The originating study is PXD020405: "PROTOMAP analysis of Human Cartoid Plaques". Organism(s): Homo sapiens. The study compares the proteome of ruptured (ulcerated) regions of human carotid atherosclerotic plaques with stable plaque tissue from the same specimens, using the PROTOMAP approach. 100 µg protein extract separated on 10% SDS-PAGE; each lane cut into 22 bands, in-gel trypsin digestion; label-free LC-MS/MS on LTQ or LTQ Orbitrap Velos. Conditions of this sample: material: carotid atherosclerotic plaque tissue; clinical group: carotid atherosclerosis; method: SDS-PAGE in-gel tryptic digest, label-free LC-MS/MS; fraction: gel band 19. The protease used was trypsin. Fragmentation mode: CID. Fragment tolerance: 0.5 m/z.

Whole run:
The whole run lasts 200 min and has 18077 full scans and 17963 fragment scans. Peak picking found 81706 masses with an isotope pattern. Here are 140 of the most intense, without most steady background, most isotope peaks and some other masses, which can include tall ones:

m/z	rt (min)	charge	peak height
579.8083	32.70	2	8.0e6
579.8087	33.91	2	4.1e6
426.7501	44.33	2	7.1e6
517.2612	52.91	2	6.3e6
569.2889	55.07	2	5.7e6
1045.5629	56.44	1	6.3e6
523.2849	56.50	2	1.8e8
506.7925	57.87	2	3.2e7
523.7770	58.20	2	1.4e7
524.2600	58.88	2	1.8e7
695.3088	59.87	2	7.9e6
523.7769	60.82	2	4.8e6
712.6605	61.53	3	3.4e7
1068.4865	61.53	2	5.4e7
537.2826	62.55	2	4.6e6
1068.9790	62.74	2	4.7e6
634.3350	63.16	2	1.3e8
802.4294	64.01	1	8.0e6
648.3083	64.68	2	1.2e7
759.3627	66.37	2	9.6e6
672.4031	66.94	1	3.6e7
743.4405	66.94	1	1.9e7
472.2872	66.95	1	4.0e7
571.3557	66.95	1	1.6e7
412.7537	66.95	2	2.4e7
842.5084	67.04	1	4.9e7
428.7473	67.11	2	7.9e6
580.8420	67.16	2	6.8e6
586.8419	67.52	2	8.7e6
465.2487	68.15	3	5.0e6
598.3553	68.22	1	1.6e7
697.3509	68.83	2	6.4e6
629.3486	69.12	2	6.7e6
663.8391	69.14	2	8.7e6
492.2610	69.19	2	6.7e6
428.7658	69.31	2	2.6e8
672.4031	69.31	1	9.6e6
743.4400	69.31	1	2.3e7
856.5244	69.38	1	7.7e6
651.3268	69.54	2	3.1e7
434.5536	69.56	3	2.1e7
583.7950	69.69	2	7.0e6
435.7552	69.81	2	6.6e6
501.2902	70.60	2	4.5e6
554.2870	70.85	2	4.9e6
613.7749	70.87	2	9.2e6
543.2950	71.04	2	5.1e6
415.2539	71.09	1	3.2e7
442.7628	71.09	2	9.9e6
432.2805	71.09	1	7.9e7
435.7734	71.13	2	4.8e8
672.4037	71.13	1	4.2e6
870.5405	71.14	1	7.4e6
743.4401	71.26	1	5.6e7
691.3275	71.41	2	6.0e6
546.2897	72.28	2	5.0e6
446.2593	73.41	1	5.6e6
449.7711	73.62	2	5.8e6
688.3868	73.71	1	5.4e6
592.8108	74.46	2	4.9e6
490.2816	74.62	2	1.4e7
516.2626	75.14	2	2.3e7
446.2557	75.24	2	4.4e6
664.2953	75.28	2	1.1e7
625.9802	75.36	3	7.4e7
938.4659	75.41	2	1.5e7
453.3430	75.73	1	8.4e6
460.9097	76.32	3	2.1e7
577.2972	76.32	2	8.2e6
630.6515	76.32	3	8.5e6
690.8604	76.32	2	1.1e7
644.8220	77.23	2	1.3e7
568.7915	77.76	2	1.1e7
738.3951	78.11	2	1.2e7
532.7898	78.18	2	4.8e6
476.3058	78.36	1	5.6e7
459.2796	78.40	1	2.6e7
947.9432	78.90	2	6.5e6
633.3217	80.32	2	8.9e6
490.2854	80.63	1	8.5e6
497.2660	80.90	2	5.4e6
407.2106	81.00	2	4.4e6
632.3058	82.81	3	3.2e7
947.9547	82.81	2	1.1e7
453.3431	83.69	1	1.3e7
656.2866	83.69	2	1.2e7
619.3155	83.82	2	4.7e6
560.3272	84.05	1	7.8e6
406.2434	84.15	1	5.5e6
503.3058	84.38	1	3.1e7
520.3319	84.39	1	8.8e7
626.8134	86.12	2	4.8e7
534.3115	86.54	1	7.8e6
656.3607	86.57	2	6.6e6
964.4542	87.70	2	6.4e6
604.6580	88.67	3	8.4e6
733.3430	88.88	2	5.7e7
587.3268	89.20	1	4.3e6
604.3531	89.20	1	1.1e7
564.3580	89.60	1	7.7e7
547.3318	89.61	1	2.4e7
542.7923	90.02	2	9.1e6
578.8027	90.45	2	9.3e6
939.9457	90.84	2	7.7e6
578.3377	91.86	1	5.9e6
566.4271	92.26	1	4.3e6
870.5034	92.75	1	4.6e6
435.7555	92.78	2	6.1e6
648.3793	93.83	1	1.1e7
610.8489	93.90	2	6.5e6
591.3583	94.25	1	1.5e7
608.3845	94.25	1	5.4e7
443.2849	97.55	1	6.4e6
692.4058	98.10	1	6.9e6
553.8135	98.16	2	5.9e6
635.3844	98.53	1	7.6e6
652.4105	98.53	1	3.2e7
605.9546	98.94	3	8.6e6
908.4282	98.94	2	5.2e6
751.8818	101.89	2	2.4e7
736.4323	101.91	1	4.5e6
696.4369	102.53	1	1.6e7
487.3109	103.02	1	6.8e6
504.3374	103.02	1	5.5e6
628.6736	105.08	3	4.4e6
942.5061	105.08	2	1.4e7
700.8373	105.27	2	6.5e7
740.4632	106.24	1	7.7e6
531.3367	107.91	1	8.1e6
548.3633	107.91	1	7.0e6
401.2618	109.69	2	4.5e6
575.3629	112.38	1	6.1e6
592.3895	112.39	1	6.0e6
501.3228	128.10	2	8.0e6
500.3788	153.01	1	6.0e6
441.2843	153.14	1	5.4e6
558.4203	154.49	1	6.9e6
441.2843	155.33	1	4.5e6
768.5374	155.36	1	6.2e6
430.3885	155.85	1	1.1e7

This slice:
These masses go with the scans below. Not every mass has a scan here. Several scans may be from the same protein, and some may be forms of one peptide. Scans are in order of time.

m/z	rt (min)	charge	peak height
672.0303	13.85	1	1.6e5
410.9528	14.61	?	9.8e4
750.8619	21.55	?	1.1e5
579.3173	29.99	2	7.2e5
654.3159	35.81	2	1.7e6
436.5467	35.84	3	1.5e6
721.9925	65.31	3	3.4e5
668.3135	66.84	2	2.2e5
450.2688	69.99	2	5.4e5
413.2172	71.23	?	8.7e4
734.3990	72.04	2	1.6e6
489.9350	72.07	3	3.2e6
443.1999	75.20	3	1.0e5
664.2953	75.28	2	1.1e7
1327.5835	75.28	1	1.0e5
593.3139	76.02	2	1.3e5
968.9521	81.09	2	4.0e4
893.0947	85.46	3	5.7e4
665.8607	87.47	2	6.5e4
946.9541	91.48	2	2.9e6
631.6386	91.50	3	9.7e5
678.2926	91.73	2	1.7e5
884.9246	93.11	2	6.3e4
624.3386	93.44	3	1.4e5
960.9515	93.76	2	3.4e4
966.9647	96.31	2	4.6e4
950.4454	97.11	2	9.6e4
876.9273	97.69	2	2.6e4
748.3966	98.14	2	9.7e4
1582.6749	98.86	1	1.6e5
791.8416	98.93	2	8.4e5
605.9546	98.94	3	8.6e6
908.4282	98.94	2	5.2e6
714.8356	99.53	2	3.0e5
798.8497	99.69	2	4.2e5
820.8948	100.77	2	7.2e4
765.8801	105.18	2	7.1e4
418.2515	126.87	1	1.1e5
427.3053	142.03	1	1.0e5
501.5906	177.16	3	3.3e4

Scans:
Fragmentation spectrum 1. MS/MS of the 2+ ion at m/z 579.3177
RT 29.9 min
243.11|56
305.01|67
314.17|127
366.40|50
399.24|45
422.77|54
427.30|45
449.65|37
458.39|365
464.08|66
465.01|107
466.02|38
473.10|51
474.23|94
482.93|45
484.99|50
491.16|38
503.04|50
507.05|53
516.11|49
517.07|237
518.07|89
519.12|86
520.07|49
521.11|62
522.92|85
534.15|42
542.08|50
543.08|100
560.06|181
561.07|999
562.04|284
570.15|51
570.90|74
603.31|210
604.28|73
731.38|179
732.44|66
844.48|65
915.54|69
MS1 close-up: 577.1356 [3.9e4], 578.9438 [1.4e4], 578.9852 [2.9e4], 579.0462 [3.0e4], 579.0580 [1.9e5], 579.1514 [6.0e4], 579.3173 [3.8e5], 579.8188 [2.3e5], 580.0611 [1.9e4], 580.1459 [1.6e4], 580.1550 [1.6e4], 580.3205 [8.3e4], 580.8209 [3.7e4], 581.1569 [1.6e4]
Candidates:
1) LEALKENGGAR (prob. 99%)
Fragment matches:
- b2, 243.11
- b3, 314.17
- a4, 399.24
- y8^2, 422.77
- b4, 427.30
- y9^2, 458.39
- y5, 474.23
- y10^2, 522.92
- y6, 603.31
- y6 isotope, 604.28
- y7, 731.38
- y7 isotope, 732.44
- y8, 844.48
- y9, 915.54

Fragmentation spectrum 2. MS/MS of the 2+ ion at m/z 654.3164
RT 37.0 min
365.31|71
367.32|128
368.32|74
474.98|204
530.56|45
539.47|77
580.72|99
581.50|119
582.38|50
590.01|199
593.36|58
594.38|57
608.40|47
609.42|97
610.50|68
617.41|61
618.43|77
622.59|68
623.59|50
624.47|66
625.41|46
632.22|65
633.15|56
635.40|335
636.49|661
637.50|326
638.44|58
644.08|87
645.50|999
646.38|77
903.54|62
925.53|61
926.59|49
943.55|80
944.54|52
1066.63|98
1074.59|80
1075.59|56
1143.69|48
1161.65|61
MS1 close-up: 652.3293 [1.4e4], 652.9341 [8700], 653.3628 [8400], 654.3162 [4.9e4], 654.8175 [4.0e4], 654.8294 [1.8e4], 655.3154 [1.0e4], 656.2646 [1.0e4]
Candidates:
1) ETEGLRQEMSK (prob. 99%)
Fragment matches:
- y3, 365.31
- y8^2, 474.98
- y9^2, 539.47
- y10^2, 590.01
- prec-H2O^2, 645.50
- b8-H2O, 925.53
- b8, 943.55
- b8 isotope, 944.54
- b9, 1074.59
- b9 isotope, 1075.59
- b10-H2O, 1143.69

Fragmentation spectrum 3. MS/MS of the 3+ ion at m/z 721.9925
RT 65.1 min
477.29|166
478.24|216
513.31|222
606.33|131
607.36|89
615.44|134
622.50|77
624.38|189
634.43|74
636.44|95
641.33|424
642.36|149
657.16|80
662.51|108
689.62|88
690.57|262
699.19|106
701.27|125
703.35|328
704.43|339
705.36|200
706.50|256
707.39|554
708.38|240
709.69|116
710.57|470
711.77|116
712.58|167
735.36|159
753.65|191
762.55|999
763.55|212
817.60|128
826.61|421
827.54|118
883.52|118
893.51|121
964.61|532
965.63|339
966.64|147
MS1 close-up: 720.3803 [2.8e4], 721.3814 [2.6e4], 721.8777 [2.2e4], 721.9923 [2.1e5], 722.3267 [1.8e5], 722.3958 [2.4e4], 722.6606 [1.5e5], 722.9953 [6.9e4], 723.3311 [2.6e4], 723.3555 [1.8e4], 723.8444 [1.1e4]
Candidates:
1) VDNALQS[Formyl]GNSQESVTEQDSK (prob. 20%)
2) VDNALQSGNS[Formyl]QESVTEQDSK (prob. 15%)
3) none of these (prob. 65%)
Fragment matches for the leading candidate:
- y4, 477.29
- b5, 513.31
- y5, 606.33
- b6-NH3, 624.38
- b12^2, 636.44
- b6, 641.33
- b6 isotope, 642.36
- y6, 707.39
- y6 isotope, 708.38
- y14^2, 762.55
- y15^2, 826.61
- y8, 893.51

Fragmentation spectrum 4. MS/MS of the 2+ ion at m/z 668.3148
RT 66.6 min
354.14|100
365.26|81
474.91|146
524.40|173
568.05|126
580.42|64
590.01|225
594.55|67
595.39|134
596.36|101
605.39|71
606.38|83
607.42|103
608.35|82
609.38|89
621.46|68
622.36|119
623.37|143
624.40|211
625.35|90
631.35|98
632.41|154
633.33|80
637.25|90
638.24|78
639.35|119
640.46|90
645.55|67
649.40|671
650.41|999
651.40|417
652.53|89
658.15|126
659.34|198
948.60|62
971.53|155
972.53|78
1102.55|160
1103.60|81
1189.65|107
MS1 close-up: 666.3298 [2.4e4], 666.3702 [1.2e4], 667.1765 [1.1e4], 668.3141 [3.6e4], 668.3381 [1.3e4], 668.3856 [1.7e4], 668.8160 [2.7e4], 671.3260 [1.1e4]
Relative to scan 2, this peptide measures about 28.00 Da heavier. Shared peaks include that scan's y3, y8^2 and y10^2. Shifted by that mass: that scan's b8 to 971.53, b9 to 1102.55.
Candidates:
1) [Formyl]-ETEGLRQEMSK (prob. 85%)
2) none of these (prob. 15%)
Fragment matches:
- y3, 365.26
- y8^2, 474.91
- y10^2, 590.01
- b10^2, 595.39
- y5-NH3, 605.39
- y5, 622.36
- prec-H2O^2, 659.34
- y8, 948.60
- b8, 971.53
- b8 isotope, 972.53
- b9, 1102.55
- b9 isotope, 1103.60
- b10, 1189.65

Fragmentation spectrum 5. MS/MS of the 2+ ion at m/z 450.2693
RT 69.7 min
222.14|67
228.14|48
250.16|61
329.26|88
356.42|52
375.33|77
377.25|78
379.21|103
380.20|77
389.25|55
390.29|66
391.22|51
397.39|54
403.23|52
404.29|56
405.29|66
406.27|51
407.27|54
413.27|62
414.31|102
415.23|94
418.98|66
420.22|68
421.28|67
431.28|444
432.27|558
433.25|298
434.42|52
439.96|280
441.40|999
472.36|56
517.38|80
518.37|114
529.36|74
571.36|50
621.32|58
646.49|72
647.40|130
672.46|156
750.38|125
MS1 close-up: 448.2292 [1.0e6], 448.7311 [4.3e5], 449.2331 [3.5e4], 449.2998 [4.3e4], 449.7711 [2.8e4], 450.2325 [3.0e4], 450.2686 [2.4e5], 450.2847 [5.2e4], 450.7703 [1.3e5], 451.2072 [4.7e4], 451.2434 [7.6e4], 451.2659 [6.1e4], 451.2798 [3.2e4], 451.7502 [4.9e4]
Candidates:
1) HIKELEK isolated at M+3 (prob. 65%)
2) HLELKEK isolated at M+3 (prob. 10%)
3) IKHLEEK isolated at M+3 (prob. 10%)
4) none of these (prob. 15%)
Fragment matches for the leading candidate:
- b3, 379.21
- y3, 389.25
- prec-H2O^2, 439.96
- y4, 518.37
- b5, 621.32
- y5, 646.49
- b6, 750.38

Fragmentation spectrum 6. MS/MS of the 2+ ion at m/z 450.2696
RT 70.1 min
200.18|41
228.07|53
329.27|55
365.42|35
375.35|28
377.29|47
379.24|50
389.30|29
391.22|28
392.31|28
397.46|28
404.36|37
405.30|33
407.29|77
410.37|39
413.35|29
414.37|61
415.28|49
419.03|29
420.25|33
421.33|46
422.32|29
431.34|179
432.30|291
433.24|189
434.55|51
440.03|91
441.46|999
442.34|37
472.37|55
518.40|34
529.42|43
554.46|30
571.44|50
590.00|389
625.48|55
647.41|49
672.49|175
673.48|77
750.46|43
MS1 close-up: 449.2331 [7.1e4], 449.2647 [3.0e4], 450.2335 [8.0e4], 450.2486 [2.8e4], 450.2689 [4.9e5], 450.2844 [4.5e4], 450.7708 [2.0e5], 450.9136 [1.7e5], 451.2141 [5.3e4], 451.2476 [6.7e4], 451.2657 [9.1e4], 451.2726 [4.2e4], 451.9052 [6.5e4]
Candidates:
1) GVAYVIFK isolated at M+3 (prob. 40%)
2) HIKELEK isolated at M+3 (prob. 20%)
3) none of these (prob. 40%)
Fragment matches for the leading candidate:
- a3, 200.18
- b3, 228.07
- y3-H2O, 389.30
- b4, 391.22
- y3, 407.29
- prec-H2O^2, 440.03
- b5-H2O, 472.37
- b7, 750.46

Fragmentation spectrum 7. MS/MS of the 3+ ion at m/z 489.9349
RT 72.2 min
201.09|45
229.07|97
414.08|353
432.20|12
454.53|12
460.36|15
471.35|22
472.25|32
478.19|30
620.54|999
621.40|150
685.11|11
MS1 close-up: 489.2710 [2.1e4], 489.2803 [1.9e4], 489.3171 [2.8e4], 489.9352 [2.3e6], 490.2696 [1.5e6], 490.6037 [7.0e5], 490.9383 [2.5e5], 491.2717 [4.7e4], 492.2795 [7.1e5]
Candidates:
1) VEPLRAELQEGAR (prob. 90%)
Fragment matches:
- a2, 201.09
- b2, 229.07
- y11^3, 414.08
- y4, 432.20
- y11^2, 620.54

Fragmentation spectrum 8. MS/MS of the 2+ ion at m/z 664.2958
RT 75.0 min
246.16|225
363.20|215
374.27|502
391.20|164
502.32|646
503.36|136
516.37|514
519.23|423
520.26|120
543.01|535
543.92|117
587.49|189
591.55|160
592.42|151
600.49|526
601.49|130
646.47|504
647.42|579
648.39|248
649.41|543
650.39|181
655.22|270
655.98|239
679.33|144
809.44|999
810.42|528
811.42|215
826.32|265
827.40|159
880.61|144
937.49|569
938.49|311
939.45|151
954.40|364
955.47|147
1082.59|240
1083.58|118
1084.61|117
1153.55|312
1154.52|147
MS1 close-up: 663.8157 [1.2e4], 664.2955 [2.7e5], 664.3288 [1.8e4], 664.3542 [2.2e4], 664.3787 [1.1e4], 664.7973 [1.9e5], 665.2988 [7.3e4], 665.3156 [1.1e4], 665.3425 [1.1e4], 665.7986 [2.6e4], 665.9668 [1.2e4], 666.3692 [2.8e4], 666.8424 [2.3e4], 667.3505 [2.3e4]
Candidates:
1) GADFQC[Carbamidomethyl]FQQAR (prob. 99%)
Fragment matches:
- y2, 246.16
- a4, 363.20
- y3, 374.27
- b4, 391.20
- y4, 502.32
- y4 isotope, 503.36
- b5, 519.23
- b5 isotope, 520.26
- y8^2, 543.01
- y9-H2O^2, 591.55
- y9^2, 600.49
- y5, 649.41
- y5 isotope, 650.39
- prec-H2O^2, 655.22
- b6, 679.33
- y6, 809.44
- y6 isotope, 810.42
- b7, 826.32
- b7 isotope, 827.40
- y7, 937.49
- y7 isotope, 938.49
- b8, 954.40
- b8 isotope, 955.47
- b9, 1082.59
- b9 isotope, 1083.58
- b10, 1153.55
- b10 isotope, 1154.52

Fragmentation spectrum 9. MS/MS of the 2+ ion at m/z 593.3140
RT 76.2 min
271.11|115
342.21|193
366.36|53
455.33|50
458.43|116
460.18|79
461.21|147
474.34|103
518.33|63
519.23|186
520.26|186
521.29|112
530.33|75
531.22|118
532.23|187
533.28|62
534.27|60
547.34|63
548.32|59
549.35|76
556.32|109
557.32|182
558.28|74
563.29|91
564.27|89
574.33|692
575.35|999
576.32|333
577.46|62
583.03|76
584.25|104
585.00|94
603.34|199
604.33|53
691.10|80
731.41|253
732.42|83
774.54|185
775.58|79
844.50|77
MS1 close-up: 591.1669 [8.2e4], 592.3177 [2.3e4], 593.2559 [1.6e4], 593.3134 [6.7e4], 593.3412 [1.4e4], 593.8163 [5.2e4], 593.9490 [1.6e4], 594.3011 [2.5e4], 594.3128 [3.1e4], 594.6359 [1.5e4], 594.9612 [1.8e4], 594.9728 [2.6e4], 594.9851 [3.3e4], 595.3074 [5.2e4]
Relative to scan 1, the neutral mass is about 27.99 Da heavier. The peaks in common include that scan's y5, y6, y7, y8 and y9^2. Moved by the same mass: that scan's b2 to 271.11, b3 to 342.21, b4 to 455.33.
Candidates:
1) [Formyl]-LEALKENGGAR (prob. 85%)
2) none of these (prob. 15%)
Fragment matches:
- b2, 271.11
- b3, 342.21
- y7^2, 366.36
- b4, 455.33
- y9^2, 458.43
- y5, 474.34
- prec-H2O^2, 584.25
- y6, 603.34
- y6 isotope, 604.33
- y7, 731.41
- y7 isotope, 732.42
- y8, 844.50

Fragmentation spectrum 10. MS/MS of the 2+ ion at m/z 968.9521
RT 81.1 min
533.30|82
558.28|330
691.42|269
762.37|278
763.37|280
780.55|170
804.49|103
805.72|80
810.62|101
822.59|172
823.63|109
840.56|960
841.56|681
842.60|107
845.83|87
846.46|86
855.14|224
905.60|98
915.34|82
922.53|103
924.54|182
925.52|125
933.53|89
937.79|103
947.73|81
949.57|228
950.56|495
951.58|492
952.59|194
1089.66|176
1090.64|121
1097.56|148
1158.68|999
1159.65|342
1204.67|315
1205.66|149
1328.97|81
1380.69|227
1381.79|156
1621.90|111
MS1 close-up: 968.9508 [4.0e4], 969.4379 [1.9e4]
Candidates:
1) [Formyl]-DIQM[Oxidation]TQSPSTLSASVGDR (prob. 20%)
2) DIQM[Oxidation]TQS[Formyl]PSTLSASVGDR (prob. 15%)
3) none of these (prob. 65%)
Fragment matches for the leading candidate:
- y5, 533.30
- y7, 691.42
- y8, 804.49
- y9, 905.60
- y11, 1089.66
- y11 isotope, 1090.64

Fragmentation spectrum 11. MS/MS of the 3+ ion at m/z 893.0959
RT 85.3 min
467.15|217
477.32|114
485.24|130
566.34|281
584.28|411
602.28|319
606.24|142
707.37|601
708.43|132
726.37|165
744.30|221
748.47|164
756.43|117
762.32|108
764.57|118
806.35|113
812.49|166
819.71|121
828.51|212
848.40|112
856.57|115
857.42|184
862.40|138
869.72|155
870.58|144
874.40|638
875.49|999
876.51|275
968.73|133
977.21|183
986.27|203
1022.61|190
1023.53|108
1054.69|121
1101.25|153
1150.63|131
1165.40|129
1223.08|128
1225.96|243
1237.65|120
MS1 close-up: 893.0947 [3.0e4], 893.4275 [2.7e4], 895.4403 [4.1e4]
Candidates:
1) VQWKVDNALQSGNSQESVTEQDSK (prob. 99%)
Fragment matches:
- y4, 477.32
- y5, 606.24
- y6, 707.37
- y6 isotope, 708.43
- y14^2, 748.47
- b6, 756.43
- b14^2, 764.57
- y7, 806.35
- y15^2, 812.49
- b15-H2O^2, 819.71
- b15^2, 828.51
- y8-H2O, 875.49
- y8-H2O isotope, 876.51
- b18-H2O^2, 977.21
- b18^2, 986.27
- y9, 1022.61
- y9 isotope, 1023.53
- b9, 1054.69
- b20^2, 1101.25
- y10, 1150.63
- b21^2, 1165.40
- y22^2, 1225.96
- y11, 1237.65

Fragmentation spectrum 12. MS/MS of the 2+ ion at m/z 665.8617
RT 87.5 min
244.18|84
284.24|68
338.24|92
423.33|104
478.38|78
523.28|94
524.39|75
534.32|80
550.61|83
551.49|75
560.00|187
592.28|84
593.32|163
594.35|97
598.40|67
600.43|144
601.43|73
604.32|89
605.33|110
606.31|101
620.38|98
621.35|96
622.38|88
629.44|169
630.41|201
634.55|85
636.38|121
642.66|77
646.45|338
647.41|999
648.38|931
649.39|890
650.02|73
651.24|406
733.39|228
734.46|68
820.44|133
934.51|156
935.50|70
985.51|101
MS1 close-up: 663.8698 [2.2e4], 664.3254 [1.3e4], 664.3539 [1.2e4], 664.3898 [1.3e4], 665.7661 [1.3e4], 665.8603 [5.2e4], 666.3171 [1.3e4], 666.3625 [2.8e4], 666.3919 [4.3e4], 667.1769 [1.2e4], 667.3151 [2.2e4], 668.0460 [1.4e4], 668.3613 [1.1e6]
Candidates:
1) LVALNSPLSGGM[Oxidation]R (prob. 99%)
Fragment matches:
- b3, 284.24
- y5, 523.28
- y11^2, 560.00
- b6, 598.40
- y12-H2O^2, 600.43
- y6, 636.38
- y7, 733.39
- y7 isotope, 734.46
- y8, 820.44
- y9, 934.51

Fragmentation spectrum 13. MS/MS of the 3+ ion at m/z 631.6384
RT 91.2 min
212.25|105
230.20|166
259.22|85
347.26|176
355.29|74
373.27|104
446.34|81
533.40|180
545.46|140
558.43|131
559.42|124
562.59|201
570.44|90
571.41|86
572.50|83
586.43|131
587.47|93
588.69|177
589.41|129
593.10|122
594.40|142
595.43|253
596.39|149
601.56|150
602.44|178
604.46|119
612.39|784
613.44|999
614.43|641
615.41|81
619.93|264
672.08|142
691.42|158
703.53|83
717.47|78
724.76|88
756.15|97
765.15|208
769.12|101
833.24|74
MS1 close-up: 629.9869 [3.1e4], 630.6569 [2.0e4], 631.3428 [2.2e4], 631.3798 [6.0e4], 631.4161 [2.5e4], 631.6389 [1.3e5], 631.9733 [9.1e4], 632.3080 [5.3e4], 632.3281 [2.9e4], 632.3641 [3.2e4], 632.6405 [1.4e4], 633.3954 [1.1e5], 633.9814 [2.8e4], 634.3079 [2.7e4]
Candidates:
1) DIQMTQSPSTLSASVGDR (prob. 99%)
Fragment matches:
- y3, 347.26
- y4, 446.34
- y5, 533.40
- b10^2 or y11^2, 545.46
- y6-H2O, 586.43
- b5, 589.41
- b11-H2O^2, 593.10
- y6, 604.46
- b13-H2O^2, 672.08
- y7, 691.42
- y14^2, 703.53
- b6, 717.47
- b14^2, 724.76
- b15-H2O^2, 765.15
- y15^2, 769.12
- y16^2, 833.24

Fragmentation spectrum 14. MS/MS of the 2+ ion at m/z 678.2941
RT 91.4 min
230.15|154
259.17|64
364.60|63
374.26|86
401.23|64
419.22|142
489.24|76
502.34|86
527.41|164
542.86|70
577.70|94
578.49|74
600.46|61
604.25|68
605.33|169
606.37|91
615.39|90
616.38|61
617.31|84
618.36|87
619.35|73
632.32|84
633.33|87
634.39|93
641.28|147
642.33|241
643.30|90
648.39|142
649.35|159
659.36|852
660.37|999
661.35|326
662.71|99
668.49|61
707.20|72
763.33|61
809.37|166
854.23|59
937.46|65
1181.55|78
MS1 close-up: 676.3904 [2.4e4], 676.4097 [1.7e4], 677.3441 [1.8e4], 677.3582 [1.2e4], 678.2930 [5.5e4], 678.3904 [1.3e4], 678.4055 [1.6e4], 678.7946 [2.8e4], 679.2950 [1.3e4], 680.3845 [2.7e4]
Compared with scan 8, this peptide measures about 28.00 Da heavier. The peaks in common include that scan's y3, y4, y5, y6, y7, y8^2 and y9^2. Shifted by that mass: that scan's b4 to 419.22, b6 to 707.20, b7 to 854.23.
Candidates:
1) [Formyl]-GADFQC[Carbamidomethyl]FQQAR (prob. 85%)
2) none of these (prob. 15%)
Fragment matches:
- y3, 374.26
- b4-H2O, 401.23
- b4, 419.22
- y4, 502.34
- y8^2, 542.86
- y9^2, 600.46
- y5-NH3, 632.32
- y5, 649.35
- b6, 707.20
- y6, 809.37
- b7, 854.23
- y7, 937.46

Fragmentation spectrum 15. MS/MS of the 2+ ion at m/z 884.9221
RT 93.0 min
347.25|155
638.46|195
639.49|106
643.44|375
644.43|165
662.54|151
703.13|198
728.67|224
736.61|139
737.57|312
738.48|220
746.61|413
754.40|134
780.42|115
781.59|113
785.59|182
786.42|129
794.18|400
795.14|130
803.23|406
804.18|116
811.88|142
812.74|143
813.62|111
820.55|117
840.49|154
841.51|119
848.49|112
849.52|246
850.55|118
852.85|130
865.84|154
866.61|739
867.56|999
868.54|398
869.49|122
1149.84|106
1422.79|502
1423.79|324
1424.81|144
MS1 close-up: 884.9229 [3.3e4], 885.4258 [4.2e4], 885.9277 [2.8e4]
Candidates:
1) M[Oxidation]QTDKPFDQTTISLQ (prob. 35%)
2) none of these (prob. 65%)
Fragment matches:
- y3, 347.25
- y6, 662.54
- y14^2 or b14^2, 811.88
- y10, 1149.84
- b12, 1422.79
- b12 isotope, 1423.79

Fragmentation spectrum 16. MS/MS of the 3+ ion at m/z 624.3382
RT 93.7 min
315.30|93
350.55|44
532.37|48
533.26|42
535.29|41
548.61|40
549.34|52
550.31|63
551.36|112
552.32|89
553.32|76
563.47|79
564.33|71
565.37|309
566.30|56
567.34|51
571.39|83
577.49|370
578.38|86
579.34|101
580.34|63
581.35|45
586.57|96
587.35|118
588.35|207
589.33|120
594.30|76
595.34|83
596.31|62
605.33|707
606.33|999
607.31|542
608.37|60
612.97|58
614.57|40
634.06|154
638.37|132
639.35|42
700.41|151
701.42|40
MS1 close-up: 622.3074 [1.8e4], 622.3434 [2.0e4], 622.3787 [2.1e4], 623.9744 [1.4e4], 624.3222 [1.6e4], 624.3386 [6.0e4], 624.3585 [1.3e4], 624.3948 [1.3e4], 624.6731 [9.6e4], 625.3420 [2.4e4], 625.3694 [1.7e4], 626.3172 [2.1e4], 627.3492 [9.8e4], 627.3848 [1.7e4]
Candidates:
1) VLDDKEERPSLRSQAK (prob. 60%)
2) none of these (prob. 40%)
Fragment matches:
- b5, 571.39
- y10^2, 586.57
- b6, 700.41
- b6 isotope, 701.42

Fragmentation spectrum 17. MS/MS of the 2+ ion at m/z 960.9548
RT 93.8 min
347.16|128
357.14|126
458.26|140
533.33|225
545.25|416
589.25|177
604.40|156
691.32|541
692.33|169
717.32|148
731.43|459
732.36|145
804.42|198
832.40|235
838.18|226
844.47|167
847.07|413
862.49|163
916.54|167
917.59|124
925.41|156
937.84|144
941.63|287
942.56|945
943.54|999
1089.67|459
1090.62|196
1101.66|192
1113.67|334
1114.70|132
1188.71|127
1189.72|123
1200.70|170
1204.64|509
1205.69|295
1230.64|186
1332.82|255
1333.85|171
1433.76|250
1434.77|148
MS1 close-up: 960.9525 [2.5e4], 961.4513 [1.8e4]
Against scan 13, the neutral mass is about 28.00 Da heavier. Recurring here: scan 13's b5, b6, y3, y5, y6 and y7. Shifted by that mass, divided by the ion's charge: that scan's y16^2 to 847.07.
Candidates:
1) DIQMTQS[Formyl]PSTLSASVGDR (prob. 90%)
Fragment matches:
- y3, 347.16
- b3, 357.14
- y5, 533.33
- y11^2, 545.25
- b5, 589.25
- y6, 604.40
- y7, 691.32
- y7 isotope, 692.33
- b6, 717.32
- y8 or a7, 804.42
- b7, 832.40
- y16-H2O^2, 838.18
- y16^2, 847.07
- y11, 1089.67
- y11 isotope, 1090.62
- y12, 1204.64
- y12 isotope, 1205.69
- b11, 1230.64
- y13, 1332.82
- y13 isotope, 1333.85
- y14, 1433.76
- y14 isotope, 1434.77

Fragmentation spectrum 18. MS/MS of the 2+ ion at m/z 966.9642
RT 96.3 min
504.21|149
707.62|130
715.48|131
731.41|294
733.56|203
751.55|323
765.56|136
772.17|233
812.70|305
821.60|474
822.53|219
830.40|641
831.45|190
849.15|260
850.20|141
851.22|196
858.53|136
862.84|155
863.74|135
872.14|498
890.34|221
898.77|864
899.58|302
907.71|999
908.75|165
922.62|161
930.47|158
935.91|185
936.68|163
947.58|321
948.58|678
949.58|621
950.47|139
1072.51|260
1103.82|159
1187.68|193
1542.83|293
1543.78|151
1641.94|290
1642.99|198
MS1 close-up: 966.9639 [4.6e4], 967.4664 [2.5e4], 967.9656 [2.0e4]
Candidates:
1) KC[Carbamidomethyl]DPTEVELDNQIVTAT (prob. 99%)
Fragment matches:
- y5, 504.21
- b12^2, 715.48
- b6, 731.41
- b13^2, 772.17
- b14^2, 821.60
- b7, 830.40
- b7 isotope, 831.45
- b15^2, 872.14
- b16^2, 907.71
- b9, 1072.51
- y10, 1103.82
- b10, 1187.68
- b13, 1542.83
- b13 isotope, 1543.78
- b14, 1641.94
- b14 isotope, 1642.99

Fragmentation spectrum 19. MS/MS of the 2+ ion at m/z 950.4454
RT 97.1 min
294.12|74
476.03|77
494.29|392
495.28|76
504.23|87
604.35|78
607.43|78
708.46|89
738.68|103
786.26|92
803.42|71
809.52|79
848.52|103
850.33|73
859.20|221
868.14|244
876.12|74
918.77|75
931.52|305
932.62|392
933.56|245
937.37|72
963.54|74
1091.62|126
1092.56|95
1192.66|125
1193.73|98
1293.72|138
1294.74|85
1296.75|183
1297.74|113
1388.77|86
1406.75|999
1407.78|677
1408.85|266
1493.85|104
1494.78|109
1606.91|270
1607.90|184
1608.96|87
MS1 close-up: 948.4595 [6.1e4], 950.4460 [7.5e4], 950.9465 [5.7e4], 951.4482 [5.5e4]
Candidates:
1) MQTDKPFDQTTISLQM[Oxidation] (prob. 99%)
Fragment matches:
- y2, 294.12
- y4, 494.29
- y4 isotope, 495.28
- b5, 604.35
- y5, 607.43
- y6, 708.46
- y7, 809.52
- b7, 848.52
- b15-H2O^2, 859.20
- b15^2, 868.14
- y15-H2O^2, 876.12
- b8, 963.54
- b9, 1091.62
- b9 isotope, 1092.56
- b10, 1192.66
- b10 isotope, 1193.73
- b11, 1293.72
- b11 isotope, 1294.74
- y11, 1296.75
- y11 isotope, 1297.74
- b12-H2O, 1388.77
- b12, 1406.75
- b12 isotope, 1407.78
- b13, 1493.85
- b13 isotope, 1494.78
- b14, 1606.91
- b14 isotope, 1607.90

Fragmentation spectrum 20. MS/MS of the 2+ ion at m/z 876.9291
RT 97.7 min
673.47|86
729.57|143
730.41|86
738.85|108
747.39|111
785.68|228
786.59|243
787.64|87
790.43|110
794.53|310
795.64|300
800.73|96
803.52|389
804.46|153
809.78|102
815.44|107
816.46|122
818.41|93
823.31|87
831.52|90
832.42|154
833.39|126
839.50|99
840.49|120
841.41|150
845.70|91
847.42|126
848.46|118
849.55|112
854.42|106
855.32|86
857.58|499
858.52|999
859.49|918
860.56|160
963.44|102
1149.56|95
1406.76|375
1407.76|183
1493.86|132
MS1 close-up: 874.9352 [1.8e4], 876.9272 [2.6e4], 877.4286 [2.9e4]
Relative to scan 19, this peptide measures about 147.03 Da lighter. The peaks in common include scan 19's b8 and b12. Shifted by that mass: that scan's y11 to 1149.56 (y10 here).
Candidates:
1) MQTDKPFDQTTISLQ (prob. 60%)
2) none of these (prob. 40%)
Fragment matches:
- a6, 673.47
- y13^2 or b13^2, 747.39
- y7, 790.43
- b7-NH3, 831.52
- b8, 963.44
- y10, 1149.56
- b12, 1406.76
- b12 isotope, 1407.76
- y13, 1493.86

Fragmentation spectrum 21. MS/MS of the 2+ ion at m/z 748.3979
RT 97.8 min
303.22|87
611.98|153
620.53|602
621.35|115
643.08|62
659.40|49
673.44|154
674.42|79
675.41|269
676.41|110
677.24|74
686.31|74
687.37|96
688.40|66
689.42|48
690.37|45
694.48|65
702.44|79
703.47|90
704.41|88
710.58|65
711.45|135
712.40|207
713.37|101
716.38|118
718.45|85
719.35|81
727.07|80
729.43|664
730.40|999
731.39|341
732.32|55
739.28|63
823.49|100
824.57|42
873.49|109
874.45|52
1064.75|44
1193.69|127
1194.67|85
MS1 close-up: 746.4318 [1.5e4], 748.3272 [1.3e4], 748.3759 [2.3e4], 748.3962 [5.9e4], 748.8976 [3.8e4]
Candidates:
1) [Formyl]-VEPLRAELQEGAR (prob. 85%)
2) none of these (prob. 15%)
Fragment matches:
- y3, 303.22
- y11^2, 620.53
- y6, 673.44
- y6 isotope, 674.42
- b6, 694.48
- b7, 823.49
- b7 isotope, 824.57
- y8, 873.49
- y8 isotope, 874.45
- b9, 1064.75
- b10, 1193.69
- b10 isotope, 1194.67

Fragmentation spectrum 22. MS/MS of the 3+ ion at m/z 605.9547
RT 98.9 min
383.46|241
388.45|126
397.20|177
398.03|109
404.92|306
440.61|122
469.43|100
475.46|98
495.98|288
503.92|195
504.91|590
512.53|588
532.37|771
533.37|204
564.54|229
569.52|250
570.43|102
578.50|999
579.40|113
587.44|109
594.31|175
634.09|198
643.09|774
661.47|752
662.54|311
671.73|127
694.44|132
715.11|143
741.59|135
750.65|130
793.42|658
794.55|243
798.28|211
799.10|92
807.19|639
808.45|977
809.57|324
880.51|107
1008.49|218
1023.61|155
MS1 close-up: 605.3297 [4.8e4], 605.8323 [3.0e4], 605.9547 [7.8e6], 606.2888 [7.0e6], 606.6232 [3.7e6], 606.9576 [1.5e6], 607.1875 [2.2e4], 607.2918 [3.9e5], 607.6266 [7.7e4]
Candidates:
1) DSGRDYVSQFEGSALGK (prob. 99%)
Fragment matches:
- b7^2, 397.20
- y8^2, 404.92
- b8^2, 440.61
- y5, 475.46
- b9-H2O^2, 495.98
- b9^2, 504.91
- y10^2, 512.53
- y6, 532.37
- y6 isotope, 533.37
- b10-H2O^2, 569.52
- b10^2, 578.50
- b11^2, 643.09
- y7, 661.47
- y7 isotope, 662.54
- b6, 694.44
- b13^2, 715.11
- b14-H2O^2, 741.59
- b14^2, 750.65
- b7, 793.42
- b7 isotope, 794.55
- b15^2, 807.19
- y8, 808.45
- y8 isotope, 809.57
- b8, 880.51
- b9, 1008.49
- y10, 1023.61

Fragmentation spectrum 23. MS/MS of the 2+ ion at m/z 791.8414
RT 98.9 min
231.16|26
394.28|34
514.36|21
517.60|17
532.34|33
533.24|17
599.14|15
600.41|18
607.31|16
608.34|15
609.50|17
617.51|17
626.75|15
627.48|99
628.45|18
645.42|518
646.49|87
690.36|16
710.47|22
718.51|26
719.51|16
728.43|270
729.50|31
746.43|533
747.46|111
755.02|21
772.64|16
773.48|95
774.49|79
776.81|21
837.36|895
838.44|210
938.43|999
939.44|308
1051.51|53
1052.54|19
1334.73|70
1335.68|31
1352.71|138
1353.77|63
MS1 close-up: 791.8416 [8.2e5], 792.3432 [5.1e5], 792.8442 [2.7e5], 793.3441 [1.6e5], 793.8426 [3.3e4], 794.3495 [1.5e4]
Candidates:
1) MVETALTPDAC[Carbamidomethyl]YPD (prob. 90%)
Fragment matches:
- y3, 394.28
- b5-H2O, 514.36
- b5, 532.34
- y5-H2O, 607.31
- b6-H2O, 627.48
- b6-H2O isotope, 628.45
- b6, 645.42
- b6 isotope, 646.49
- a7, 718.51
- b7-H2O, 728.43
- b7-H2O isotope, 729.50
- b7, 746.43
- b7 isotope, 747.46
- y7, 837.36
- y7 isotope, 838.44
- y8, 938.43
- y8 isotope, 939.44
- y9, 1051.51
- y9 isotope, 1052.54
- y12 or b12, 1352.71

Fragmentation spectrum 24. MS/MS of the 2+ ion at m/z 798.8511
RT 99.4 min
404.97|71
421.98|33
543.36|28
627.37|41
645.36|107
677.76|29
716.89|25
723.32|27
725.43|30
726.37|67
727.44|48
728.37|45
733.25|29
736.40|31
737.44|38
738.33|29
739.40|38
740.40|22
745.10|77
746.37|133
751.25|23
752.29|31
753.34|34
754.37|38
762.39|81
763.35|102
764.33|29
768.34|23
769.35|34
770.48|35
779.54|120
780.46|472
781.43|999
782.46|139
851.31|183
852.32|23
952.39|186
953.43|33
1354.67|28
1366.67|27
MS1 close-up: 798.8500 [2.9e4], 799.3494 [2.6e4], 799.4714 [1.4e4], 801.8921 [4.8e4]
Candidates:
1) MVETALTPDAC[Propionamide]YPD (prob. 35%)
2) none of these (prob. 65%)
Fragment matches:
- b6-H2O, 627.37
- b6, 645.36
- b7, 746.37
- y6, 754.37
- y7, 851.31
- y7 isotope, 852.32
- y8, 952.39
- y8 isotope, 953.43

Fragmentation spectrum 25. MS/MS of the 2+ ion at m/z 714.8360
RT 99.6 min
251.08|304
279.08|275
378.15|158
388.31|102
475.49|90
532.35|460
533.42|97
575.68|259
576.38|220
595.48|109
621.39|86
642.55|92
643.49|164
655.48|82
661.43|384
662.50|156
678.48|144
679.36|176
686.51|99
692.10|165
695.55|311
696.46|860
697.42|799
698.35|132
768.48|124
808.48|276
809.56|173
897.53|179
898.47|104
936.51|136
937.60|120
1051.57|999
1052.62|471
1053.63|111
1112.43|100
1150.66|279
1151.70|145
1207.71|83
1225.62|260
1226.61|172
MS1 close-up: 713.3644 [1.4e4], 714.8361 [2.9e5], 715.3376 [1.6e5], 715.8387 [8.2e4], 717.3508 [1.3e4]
Compared with scan 22, the neutral mass is about 387.18 Da lighter. The peaks in common include scan 22's y5, y6, y7 and y8. Shifted by that mass: that scan's b9 to 621.39 (b5 here).
Candidates:
1) DYVS[Formyl]QFEGSALGK (prob. 90%)
Fragment matches:
- a2, 251.08
- b2, 279.08
- b3, 378.15
- y4, 388.31
- y5, 475.49
- y6, 532.35
- y6 isotope, 533.42
- b5, 621.39
- y7-H2O, 643.49
- y7, 661.43
- y7 isotope, 662.50
- b6, 768.48
- y8, 808.48
- y8 isotope, 809.56
- b7, 897.53
- b7 isotope, 898.47
- y9, 936.51
- y10, 1051.57
- y10 isotope, 1052.62
- b10, 1112.43
- y11, 1150.66
- y11 isotope, 1151.70
- b11, 1225.62
- b11 isotope, 1226.61

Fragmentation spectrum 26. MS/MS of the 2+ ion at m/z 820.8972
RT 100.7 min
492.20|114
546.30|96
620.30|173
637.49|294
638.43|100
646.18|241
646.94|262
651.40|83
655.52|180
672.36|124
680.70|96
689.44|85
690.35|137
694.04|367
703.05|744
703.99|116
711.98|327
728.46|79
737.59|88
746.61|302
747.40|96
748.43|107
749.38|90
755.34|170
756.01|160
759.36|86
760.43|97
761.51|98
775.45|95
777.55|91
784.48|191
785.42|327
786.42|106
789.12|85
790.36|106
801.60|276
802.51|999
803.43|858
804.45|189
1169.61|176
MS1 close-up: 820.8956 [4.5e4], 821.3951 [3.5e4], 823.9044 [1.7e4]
Candidates:
1) M[Oxidation]QTDKPFDQTTISL (prob. 99%)
Fragment matches:
- b4, 492.20
- b5, 620.30
- a6, 689.44
- b12^2, 711.98
- y7-H2O, 759.36
- y7-NH3, 760.43
- y7, 777.55

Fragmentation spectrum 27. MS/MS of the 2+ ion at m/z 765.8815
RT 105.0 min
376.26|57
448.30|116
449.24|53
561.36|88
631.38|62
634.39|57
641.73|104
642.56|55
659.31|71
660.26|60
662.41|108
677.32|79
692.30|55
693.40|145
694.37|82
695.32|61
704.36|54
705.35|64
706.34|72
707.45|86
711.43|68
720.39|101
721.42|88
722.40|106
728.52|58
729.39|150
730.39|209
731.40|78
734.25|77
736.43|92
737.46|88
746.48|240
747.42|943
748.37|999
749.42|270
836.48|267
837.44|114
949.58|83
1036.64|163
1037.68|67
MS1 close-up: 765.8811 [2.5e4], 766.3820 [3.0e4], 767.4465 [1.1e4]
Candidates:
1) [Formyl]-DSTYSLSSTLTLSK (prob. 60%)
2) DS[Formyl]TYSLSSTLTLSK (prob. 15%)
3) DST[Formyl]YSLSSTLTLSK (prob. 5%)
4) none of these (prob. 20%)
Fragment matches for the leading candidate:
- y4, 448.30
- y5, 561.36
- y6, 662.41
- b6-H2O, 677.32
- b6, 695.32
- y7, 749.42
- y8, 836.48
- y8 isotope, 837.44
- y9, 949.58
- y10, 1036.64
- y10 isotope, 1037.68

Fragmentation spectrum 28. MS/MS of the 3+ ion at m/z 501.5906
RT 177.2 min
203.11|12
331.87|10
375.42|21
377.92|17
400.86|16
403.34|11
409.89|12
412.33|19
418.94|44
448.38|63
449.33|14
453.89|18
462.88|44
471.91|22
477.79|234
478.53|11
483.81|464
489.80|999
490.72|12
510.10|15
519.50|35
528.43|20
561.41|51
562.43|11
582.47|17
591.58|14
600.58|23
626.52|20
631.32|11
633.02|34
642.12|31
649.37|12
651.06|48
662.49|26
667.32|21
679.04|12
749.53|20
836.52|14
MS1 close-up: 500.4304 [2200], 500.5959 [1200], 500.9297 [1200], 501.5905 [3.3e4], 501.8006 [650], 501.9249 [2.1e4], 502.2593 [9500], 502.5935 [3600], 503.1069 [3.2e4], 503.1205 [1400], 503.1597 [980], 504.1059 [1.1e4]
Candidates:
1) DSTYSLSSTLTLSK (prob. 90%)
Fragment matches:
- y7^2, 375.42
- y8^2, 418.94
- y4, 448.38
- y4 isotope, 449.33
- b9-H2O^2, 462.88
- b9^2, 471.91
- y5, 561.41
- y5 isotope, 562.43
- y11^2, 600.58
- b12-H2O^2, 626.52
- y12^2, 651.06
- y6, 662.49
- b6, 667.32
- y7, 749.53
- y8, 836.52

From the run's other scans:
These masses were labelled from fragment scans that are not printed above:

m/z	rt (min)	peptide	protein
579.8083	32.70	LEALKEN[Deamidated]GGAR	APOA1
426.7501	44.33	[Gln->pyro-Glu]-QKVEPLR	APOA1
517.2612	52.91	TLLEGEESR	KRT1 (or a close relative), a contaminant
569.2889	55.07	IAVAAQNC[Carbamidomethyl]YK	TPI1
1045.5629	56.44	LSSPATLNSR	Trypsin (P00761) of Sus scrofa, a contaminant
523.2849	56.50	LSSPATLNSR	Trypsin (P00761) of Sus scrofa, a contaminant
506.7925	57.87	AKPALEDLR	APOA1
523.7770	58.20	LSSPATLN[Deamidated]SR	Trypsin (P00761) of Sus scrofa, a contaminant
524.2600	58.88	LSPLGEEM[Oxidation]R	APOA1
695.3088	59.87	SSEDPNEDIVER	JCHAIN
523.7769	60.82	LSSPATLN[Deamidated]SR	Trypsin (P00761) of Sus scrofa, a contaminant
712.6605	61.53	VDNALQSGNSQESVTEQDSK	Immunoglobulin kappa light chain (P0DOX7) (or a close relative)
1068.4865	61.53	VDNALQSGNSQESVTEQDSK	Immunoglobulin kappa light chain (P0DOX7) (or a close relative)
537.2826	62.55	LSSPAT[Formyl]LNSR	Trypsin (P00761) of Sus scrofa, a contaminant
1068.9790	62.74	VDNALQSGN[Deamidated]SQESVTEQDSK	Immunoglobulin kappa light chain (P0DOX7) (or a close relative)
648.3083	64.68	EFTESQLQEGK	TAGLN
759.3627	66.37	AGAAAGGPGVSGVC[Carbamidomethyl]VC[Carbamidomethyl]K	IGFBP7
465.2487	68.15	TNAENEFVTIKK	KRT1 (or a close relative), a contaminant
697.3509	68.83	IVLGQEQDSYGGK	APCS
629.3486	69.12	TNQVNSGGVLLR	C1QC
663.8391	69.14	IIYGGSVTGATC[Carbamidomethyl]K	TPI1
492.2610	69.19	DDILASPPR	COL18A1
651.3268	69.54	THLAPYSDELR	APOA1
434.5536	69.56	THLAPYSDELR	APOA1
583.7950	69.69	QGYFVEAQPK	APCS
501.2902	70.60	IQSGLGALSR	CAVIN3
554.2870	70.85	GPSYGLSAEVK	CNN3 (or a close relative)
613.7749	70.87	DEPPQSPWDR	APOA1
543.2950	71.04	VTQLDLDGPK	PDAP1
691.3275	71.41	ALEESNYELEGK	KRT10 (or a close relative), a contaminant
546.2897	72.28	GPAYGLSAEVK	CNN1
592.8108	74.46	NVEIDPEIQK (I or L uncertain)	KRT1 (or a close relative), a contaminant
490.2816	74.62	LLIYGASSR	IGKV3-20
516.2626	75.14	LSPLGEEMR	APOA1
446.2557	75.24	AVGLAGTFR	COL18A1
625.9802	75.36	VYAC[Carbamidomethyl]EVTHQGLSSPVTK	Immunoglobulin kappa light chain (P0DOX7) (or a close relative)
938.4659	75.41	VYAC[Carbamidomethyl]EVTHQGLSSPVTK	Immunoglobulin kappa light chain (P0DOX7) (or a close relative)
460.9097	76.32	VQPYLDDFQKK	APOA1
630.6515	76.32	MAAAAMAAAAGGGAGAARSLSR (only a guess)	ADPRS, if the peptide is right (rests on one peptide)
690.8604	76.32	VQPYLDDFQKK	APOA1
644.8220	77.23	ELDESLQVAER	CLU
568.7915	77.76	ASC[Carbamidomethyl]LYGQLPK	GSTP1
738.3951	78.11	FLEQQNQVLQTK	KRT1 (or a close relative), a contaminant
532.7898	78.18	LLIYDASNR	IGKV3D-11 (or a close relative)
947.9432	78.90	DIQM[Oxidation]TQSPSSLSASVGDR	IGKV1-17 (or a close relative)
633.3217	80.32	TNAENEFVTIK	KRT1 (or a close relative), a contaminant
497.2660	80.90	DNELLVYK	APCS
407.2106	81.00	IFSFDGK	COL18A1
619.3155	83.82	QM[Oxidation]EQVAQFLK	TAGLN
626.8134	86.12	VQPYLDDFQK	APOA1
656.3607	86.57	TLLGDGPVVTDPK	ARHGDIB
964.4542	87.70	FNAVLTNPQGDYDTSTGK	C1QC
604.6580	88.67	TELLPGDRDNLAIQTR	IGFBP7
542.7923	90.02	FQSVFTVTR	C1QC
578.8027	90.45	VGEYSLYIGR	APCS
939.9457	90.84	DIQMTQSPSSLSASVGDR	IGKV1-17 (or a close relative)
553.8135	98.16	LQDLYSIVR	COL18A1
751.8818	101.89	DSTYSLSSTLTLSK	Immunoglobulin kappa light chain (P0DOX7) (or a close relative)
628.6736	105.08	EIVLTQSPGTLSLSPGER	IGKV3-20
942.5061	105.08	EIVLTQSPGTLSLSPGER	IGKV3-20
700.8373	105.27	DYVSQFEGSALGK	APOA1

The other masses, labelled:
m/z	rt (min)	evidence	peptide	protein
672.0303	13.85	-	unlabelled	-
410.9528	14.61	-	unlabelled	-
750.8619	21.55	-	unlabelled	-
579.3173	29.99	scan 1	LEALKENGGAR	APOA1
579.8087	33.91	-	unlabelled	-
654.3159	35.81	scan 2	ETEGLRQEMSK	APOA1
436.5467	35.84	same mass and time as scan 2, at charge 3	ETEGLRQEMSK	APOA1
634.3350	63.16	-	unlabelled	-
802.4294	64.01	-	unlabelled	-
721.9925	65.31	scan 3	VDNALQS[Formyl]GNSQESVTEQDSK (only a guess)	Immunoglobulin kappa light chain (P0DOX7) (or a close relative), if the peptide is right
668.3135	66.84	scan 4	[Formyl]-ETEGLRQEMSK	APOA1
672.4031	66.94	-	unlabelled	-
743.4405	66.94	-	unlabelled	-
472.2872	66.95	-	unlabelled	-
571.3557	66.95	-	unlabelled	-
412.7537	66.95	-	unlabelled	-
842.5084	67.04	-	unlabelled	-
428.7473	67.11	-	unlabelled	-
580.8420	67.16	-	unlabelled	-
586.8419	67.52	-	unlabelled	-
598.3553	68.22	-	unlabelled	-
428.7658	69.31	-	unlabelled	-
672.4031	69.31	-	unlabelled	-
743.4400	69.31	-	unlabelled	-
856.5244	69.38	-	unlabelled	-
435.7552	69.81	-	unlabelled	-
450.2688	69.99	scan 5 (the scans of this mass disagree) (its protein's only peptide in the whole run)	HIKELEK isolated at M+3 (uncertain)	SYNE1 (or a close relative), if the peptide is right (rests on one peptide)
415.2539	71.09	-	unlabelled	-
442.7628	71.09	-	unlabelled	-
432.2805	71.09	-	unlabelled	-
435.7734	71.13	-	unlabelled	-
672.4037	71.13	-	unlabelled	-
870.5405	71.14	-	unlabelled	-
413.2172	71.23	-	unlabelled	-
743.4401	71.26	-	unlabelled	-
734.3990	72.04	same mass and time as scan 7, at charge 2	VEPLRAELQEGAR	APOA1
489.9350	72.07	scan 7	VEPLRAELQEGAR	APOA1
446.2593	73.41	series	probably an ethoxylated polymer, one of a series with steps of C2H4O	-
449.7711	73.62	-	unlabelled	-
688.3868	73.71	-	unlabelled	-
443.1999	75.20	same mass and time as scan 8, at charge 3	GADFQC[Carbamidomethyl]FQQAR	COL18A1
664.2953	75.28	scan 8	GADFQC[Carbamidomethyl]FQQAR	COL18A1
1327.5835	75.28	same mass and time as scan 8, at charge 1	GADFQC[Carbamidomethyl]FQQAR	COL18A1
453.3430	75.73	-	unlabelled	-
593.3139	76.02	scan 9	[Formyl]-LEALKENGGAR	APOA1
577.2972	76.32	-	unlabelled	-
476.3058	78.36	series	probably an ethoxylated polymer, one of a series with steps of C2H4O	-
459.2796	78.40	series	probably an ethoxylated polymer, one of a series with steps of C2H4O	-
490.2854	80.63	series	probably an ethoxylated polymer, one of a series with steps of C2H4O	-
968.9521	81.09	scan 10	[Formyl]-DIQM[Oxidation]TQSPSTLSASVGDR (only a guess)	Immunoglobulin kappa light chain (P0DOX7) (or a close relative), if the peptide is right
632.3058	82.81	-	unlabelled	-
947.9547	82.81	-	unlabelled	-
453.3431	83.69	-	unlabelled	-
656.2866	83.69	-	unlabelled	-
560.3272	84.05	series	probably an ethoxylated polymer, one of a series with steps of C2H4O	-
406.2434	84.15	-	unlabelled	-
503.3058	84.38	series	probably an ethoxylated polymer, one of a series with steps of C2H4O	-
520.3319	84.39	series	probably an ethoxylated polymer, one of a series with steps of C2H4O	-
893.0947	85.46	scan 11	VQWKVDNALQSGNSQESVTEQDSK	Immunoglobulin kappa light chain (P0DOX7) (or a close relative)
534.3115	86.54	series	probably an ethoxylated polymer, one of a series with steps of C2H4O	-
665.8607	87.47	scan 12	LVALNSPLSGGM[Oxidation]R	COL18A1
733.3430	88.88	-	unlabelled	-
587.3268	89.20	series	probably an ethoxylated polymer, one of a series with steps of C2H4O	-
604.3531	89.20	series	probably an ethoxylated polymer, one of a series with steps of C2H4O	-
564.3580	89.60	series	probably an ethoxylated polymer, one of a series with steps of C2H4O	-
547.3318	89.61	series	probably an ethoxylated polymer, one of a series with steps of C2H4O	-
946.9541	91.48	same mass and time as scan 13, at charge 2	DIQMTQSPSTLSASVGDR	Immunoglobulin kappa light chain (P0DOX7) (or a close relative)
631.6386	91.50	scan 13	DIQMTQSPSTLSASVGDR	Immunoglobulin kappa light chain (P0DOX7) (or a close relative)
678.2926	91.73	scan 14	[Formyl]-GADFQC[Carbamidomethyl]FQQAR	COL18A1
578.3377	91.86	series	probably an ethoxylated polymer, one of a series with steps of C2H4O	-
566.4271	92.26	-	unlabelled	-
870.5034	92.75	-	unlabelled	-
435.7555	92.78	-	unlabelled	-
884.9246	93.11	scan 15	M[Oxidation]QTDKPFDQTTISLQ (only a guess)	CNN3, if the peptide is right
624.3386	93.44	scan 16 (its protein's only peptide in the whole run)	VLDDKEERPSLRSQAK (uncertain)	CIDEA, if the peptide is right (rests on one peptide)
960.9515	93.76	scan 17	DIQMTQS[Formyl]PSTLSASVGDR	Immunoglobulin kappa light chain (P0DOX7) (or a close relative)
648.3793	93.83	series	probably an ethoxylated polymer, one of a series with steps of C2H4O	-
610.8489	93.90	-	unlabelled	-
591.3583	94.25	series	probably an ethoxylated polymer, one of a series with steps of C2H4O	-
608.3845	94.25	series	probably an ethoxylated polymer, one of a series with steps of C2H4O	-
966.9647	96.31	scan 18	KC[Carbamidomethyl]DPTEVELDNQIVTAT	JCHAIN
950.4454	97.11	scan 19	MQTDKPFDQTTISLQM[Oxidation]	CNN3
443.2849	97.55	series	probably an ethoxylated polymer, one of a series with steps of C2H4O	-
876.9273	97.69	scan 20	MQTDKPFDQTTISLQ (uncertain)	CNN3, if the peptide is right
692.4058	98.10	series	probably an ethoxylated polymer, one of a series with steps of C2H4O	-
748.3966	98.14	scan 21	[Formyl]-VEPLRAELQEGAR	APOA1
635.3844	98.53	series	probably an ethoxylated polymer, one of a series with steps of C2H4O	-
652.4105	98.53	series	probably an ethoxylated polymer, one of a series with steps of C2H4O	-
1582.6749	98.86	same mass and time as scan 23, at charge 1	MVETALTPDAC[Carbamidomethyl]YPD	JCHAIN
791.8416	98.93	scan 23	MVETALTPDAC[Carbamidomethyl]YPD	JCHAIN
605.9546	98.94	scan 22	DSGRDYVSQFEGSALGK	APOA1
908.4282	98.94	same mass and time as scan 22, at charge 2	DSGRDYVSQFEGSALGK	APOA1
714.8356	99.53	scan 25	DYVS[Formyl]QFEGSALGK	APOA1
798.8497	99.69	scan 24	MVETALTPDAC[Propionamide]YPD (only a guess)	JCHAIN, if the peptide is right
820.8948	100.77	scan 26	M[Oxidation]QTDKPFDQTTISL	CNN3
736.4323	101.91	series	probably an ethoxylated polymer, one of a series with steps of C2H4O	-
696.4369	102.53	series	probably an ethoxylated polymer, one of a series with steps of C2H4O	-
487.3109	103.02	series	probably an ethoxylated polymer, one of a series with steps of C2H4O	-
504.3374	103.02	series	probably an ethoxylated polymer, one of a series with steps of C2H4O	-
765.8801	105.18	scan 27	[Formyl]-DSTYSLSSTLTLSK (site uncertain)	Immunoglobulin kappa light chain (P0DOX7) (or a close relative)
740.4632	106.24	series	probably an ethoxylated polymer, one of a series with steps of C2H4O	-
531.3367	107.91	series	probably an ethoxylated polymer, one of a series with steps of C2H4O	-
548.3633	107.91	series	probably an ethoxylated polymer, one of a series with steps of C2H4O	-
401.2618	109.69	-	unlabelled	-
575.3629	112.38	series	probably an ethoxylated polymer, one of a series with steps of C2H4O	-
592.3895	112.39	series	probably an ethoxylated polymer, one of a series with steps of C2H4O	-
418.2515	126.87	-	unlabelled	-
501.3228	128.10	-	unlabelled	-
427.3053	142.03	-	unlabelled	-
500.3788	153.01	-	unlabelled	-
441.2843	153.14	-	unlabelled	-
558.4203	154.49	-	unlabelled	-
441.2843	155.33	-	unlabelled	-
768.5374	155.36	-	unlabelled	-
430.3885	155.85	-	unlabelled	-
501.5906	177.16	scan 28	DSTYSLSSTLTLSK	Immunoglobulin kappa light chain (P0DOX7) (or a close relative)

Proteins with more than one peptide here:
- Scans 1, 2, 4, 7, 9, 21, 22 and 25: 5 peptides of Apolipoprotein A-I (APOA1, P02647). These scans cover residues 48-64, 102-112, 143-155 and 202-212 of its 267 residues.
- Scans 8, 12 and 14: 2 peptides of Collagen alpha-1(XVIII) chain (COL18A1, P39060). These scans cover residues 1583-1595 and 1599-1609 of its 1754 residues.
- Scans 11, 13, 17, 27 and 28: 3 peptides of Immunoglobulin kappa light chain (P0DOX7). These scans cover residues 1-18 and 146-183 of its 214 residues. Each could also come from a close relative. Scans 3 and 10 may belong here too.
- Scans 18 and 23: 2 peptides of Immunoglobulin J chain (JCHAIN, P01591). These scans cover residues 93-109 and 146-159 of its 159 residues. Scan 24 may belong here too.
- Scans 19 and 26: 2 peptides of Calponin-3 (CNN3, Q15417). These scans cover residues 193-208 of its 329 residues. Scans 15 and 20 may belong here too.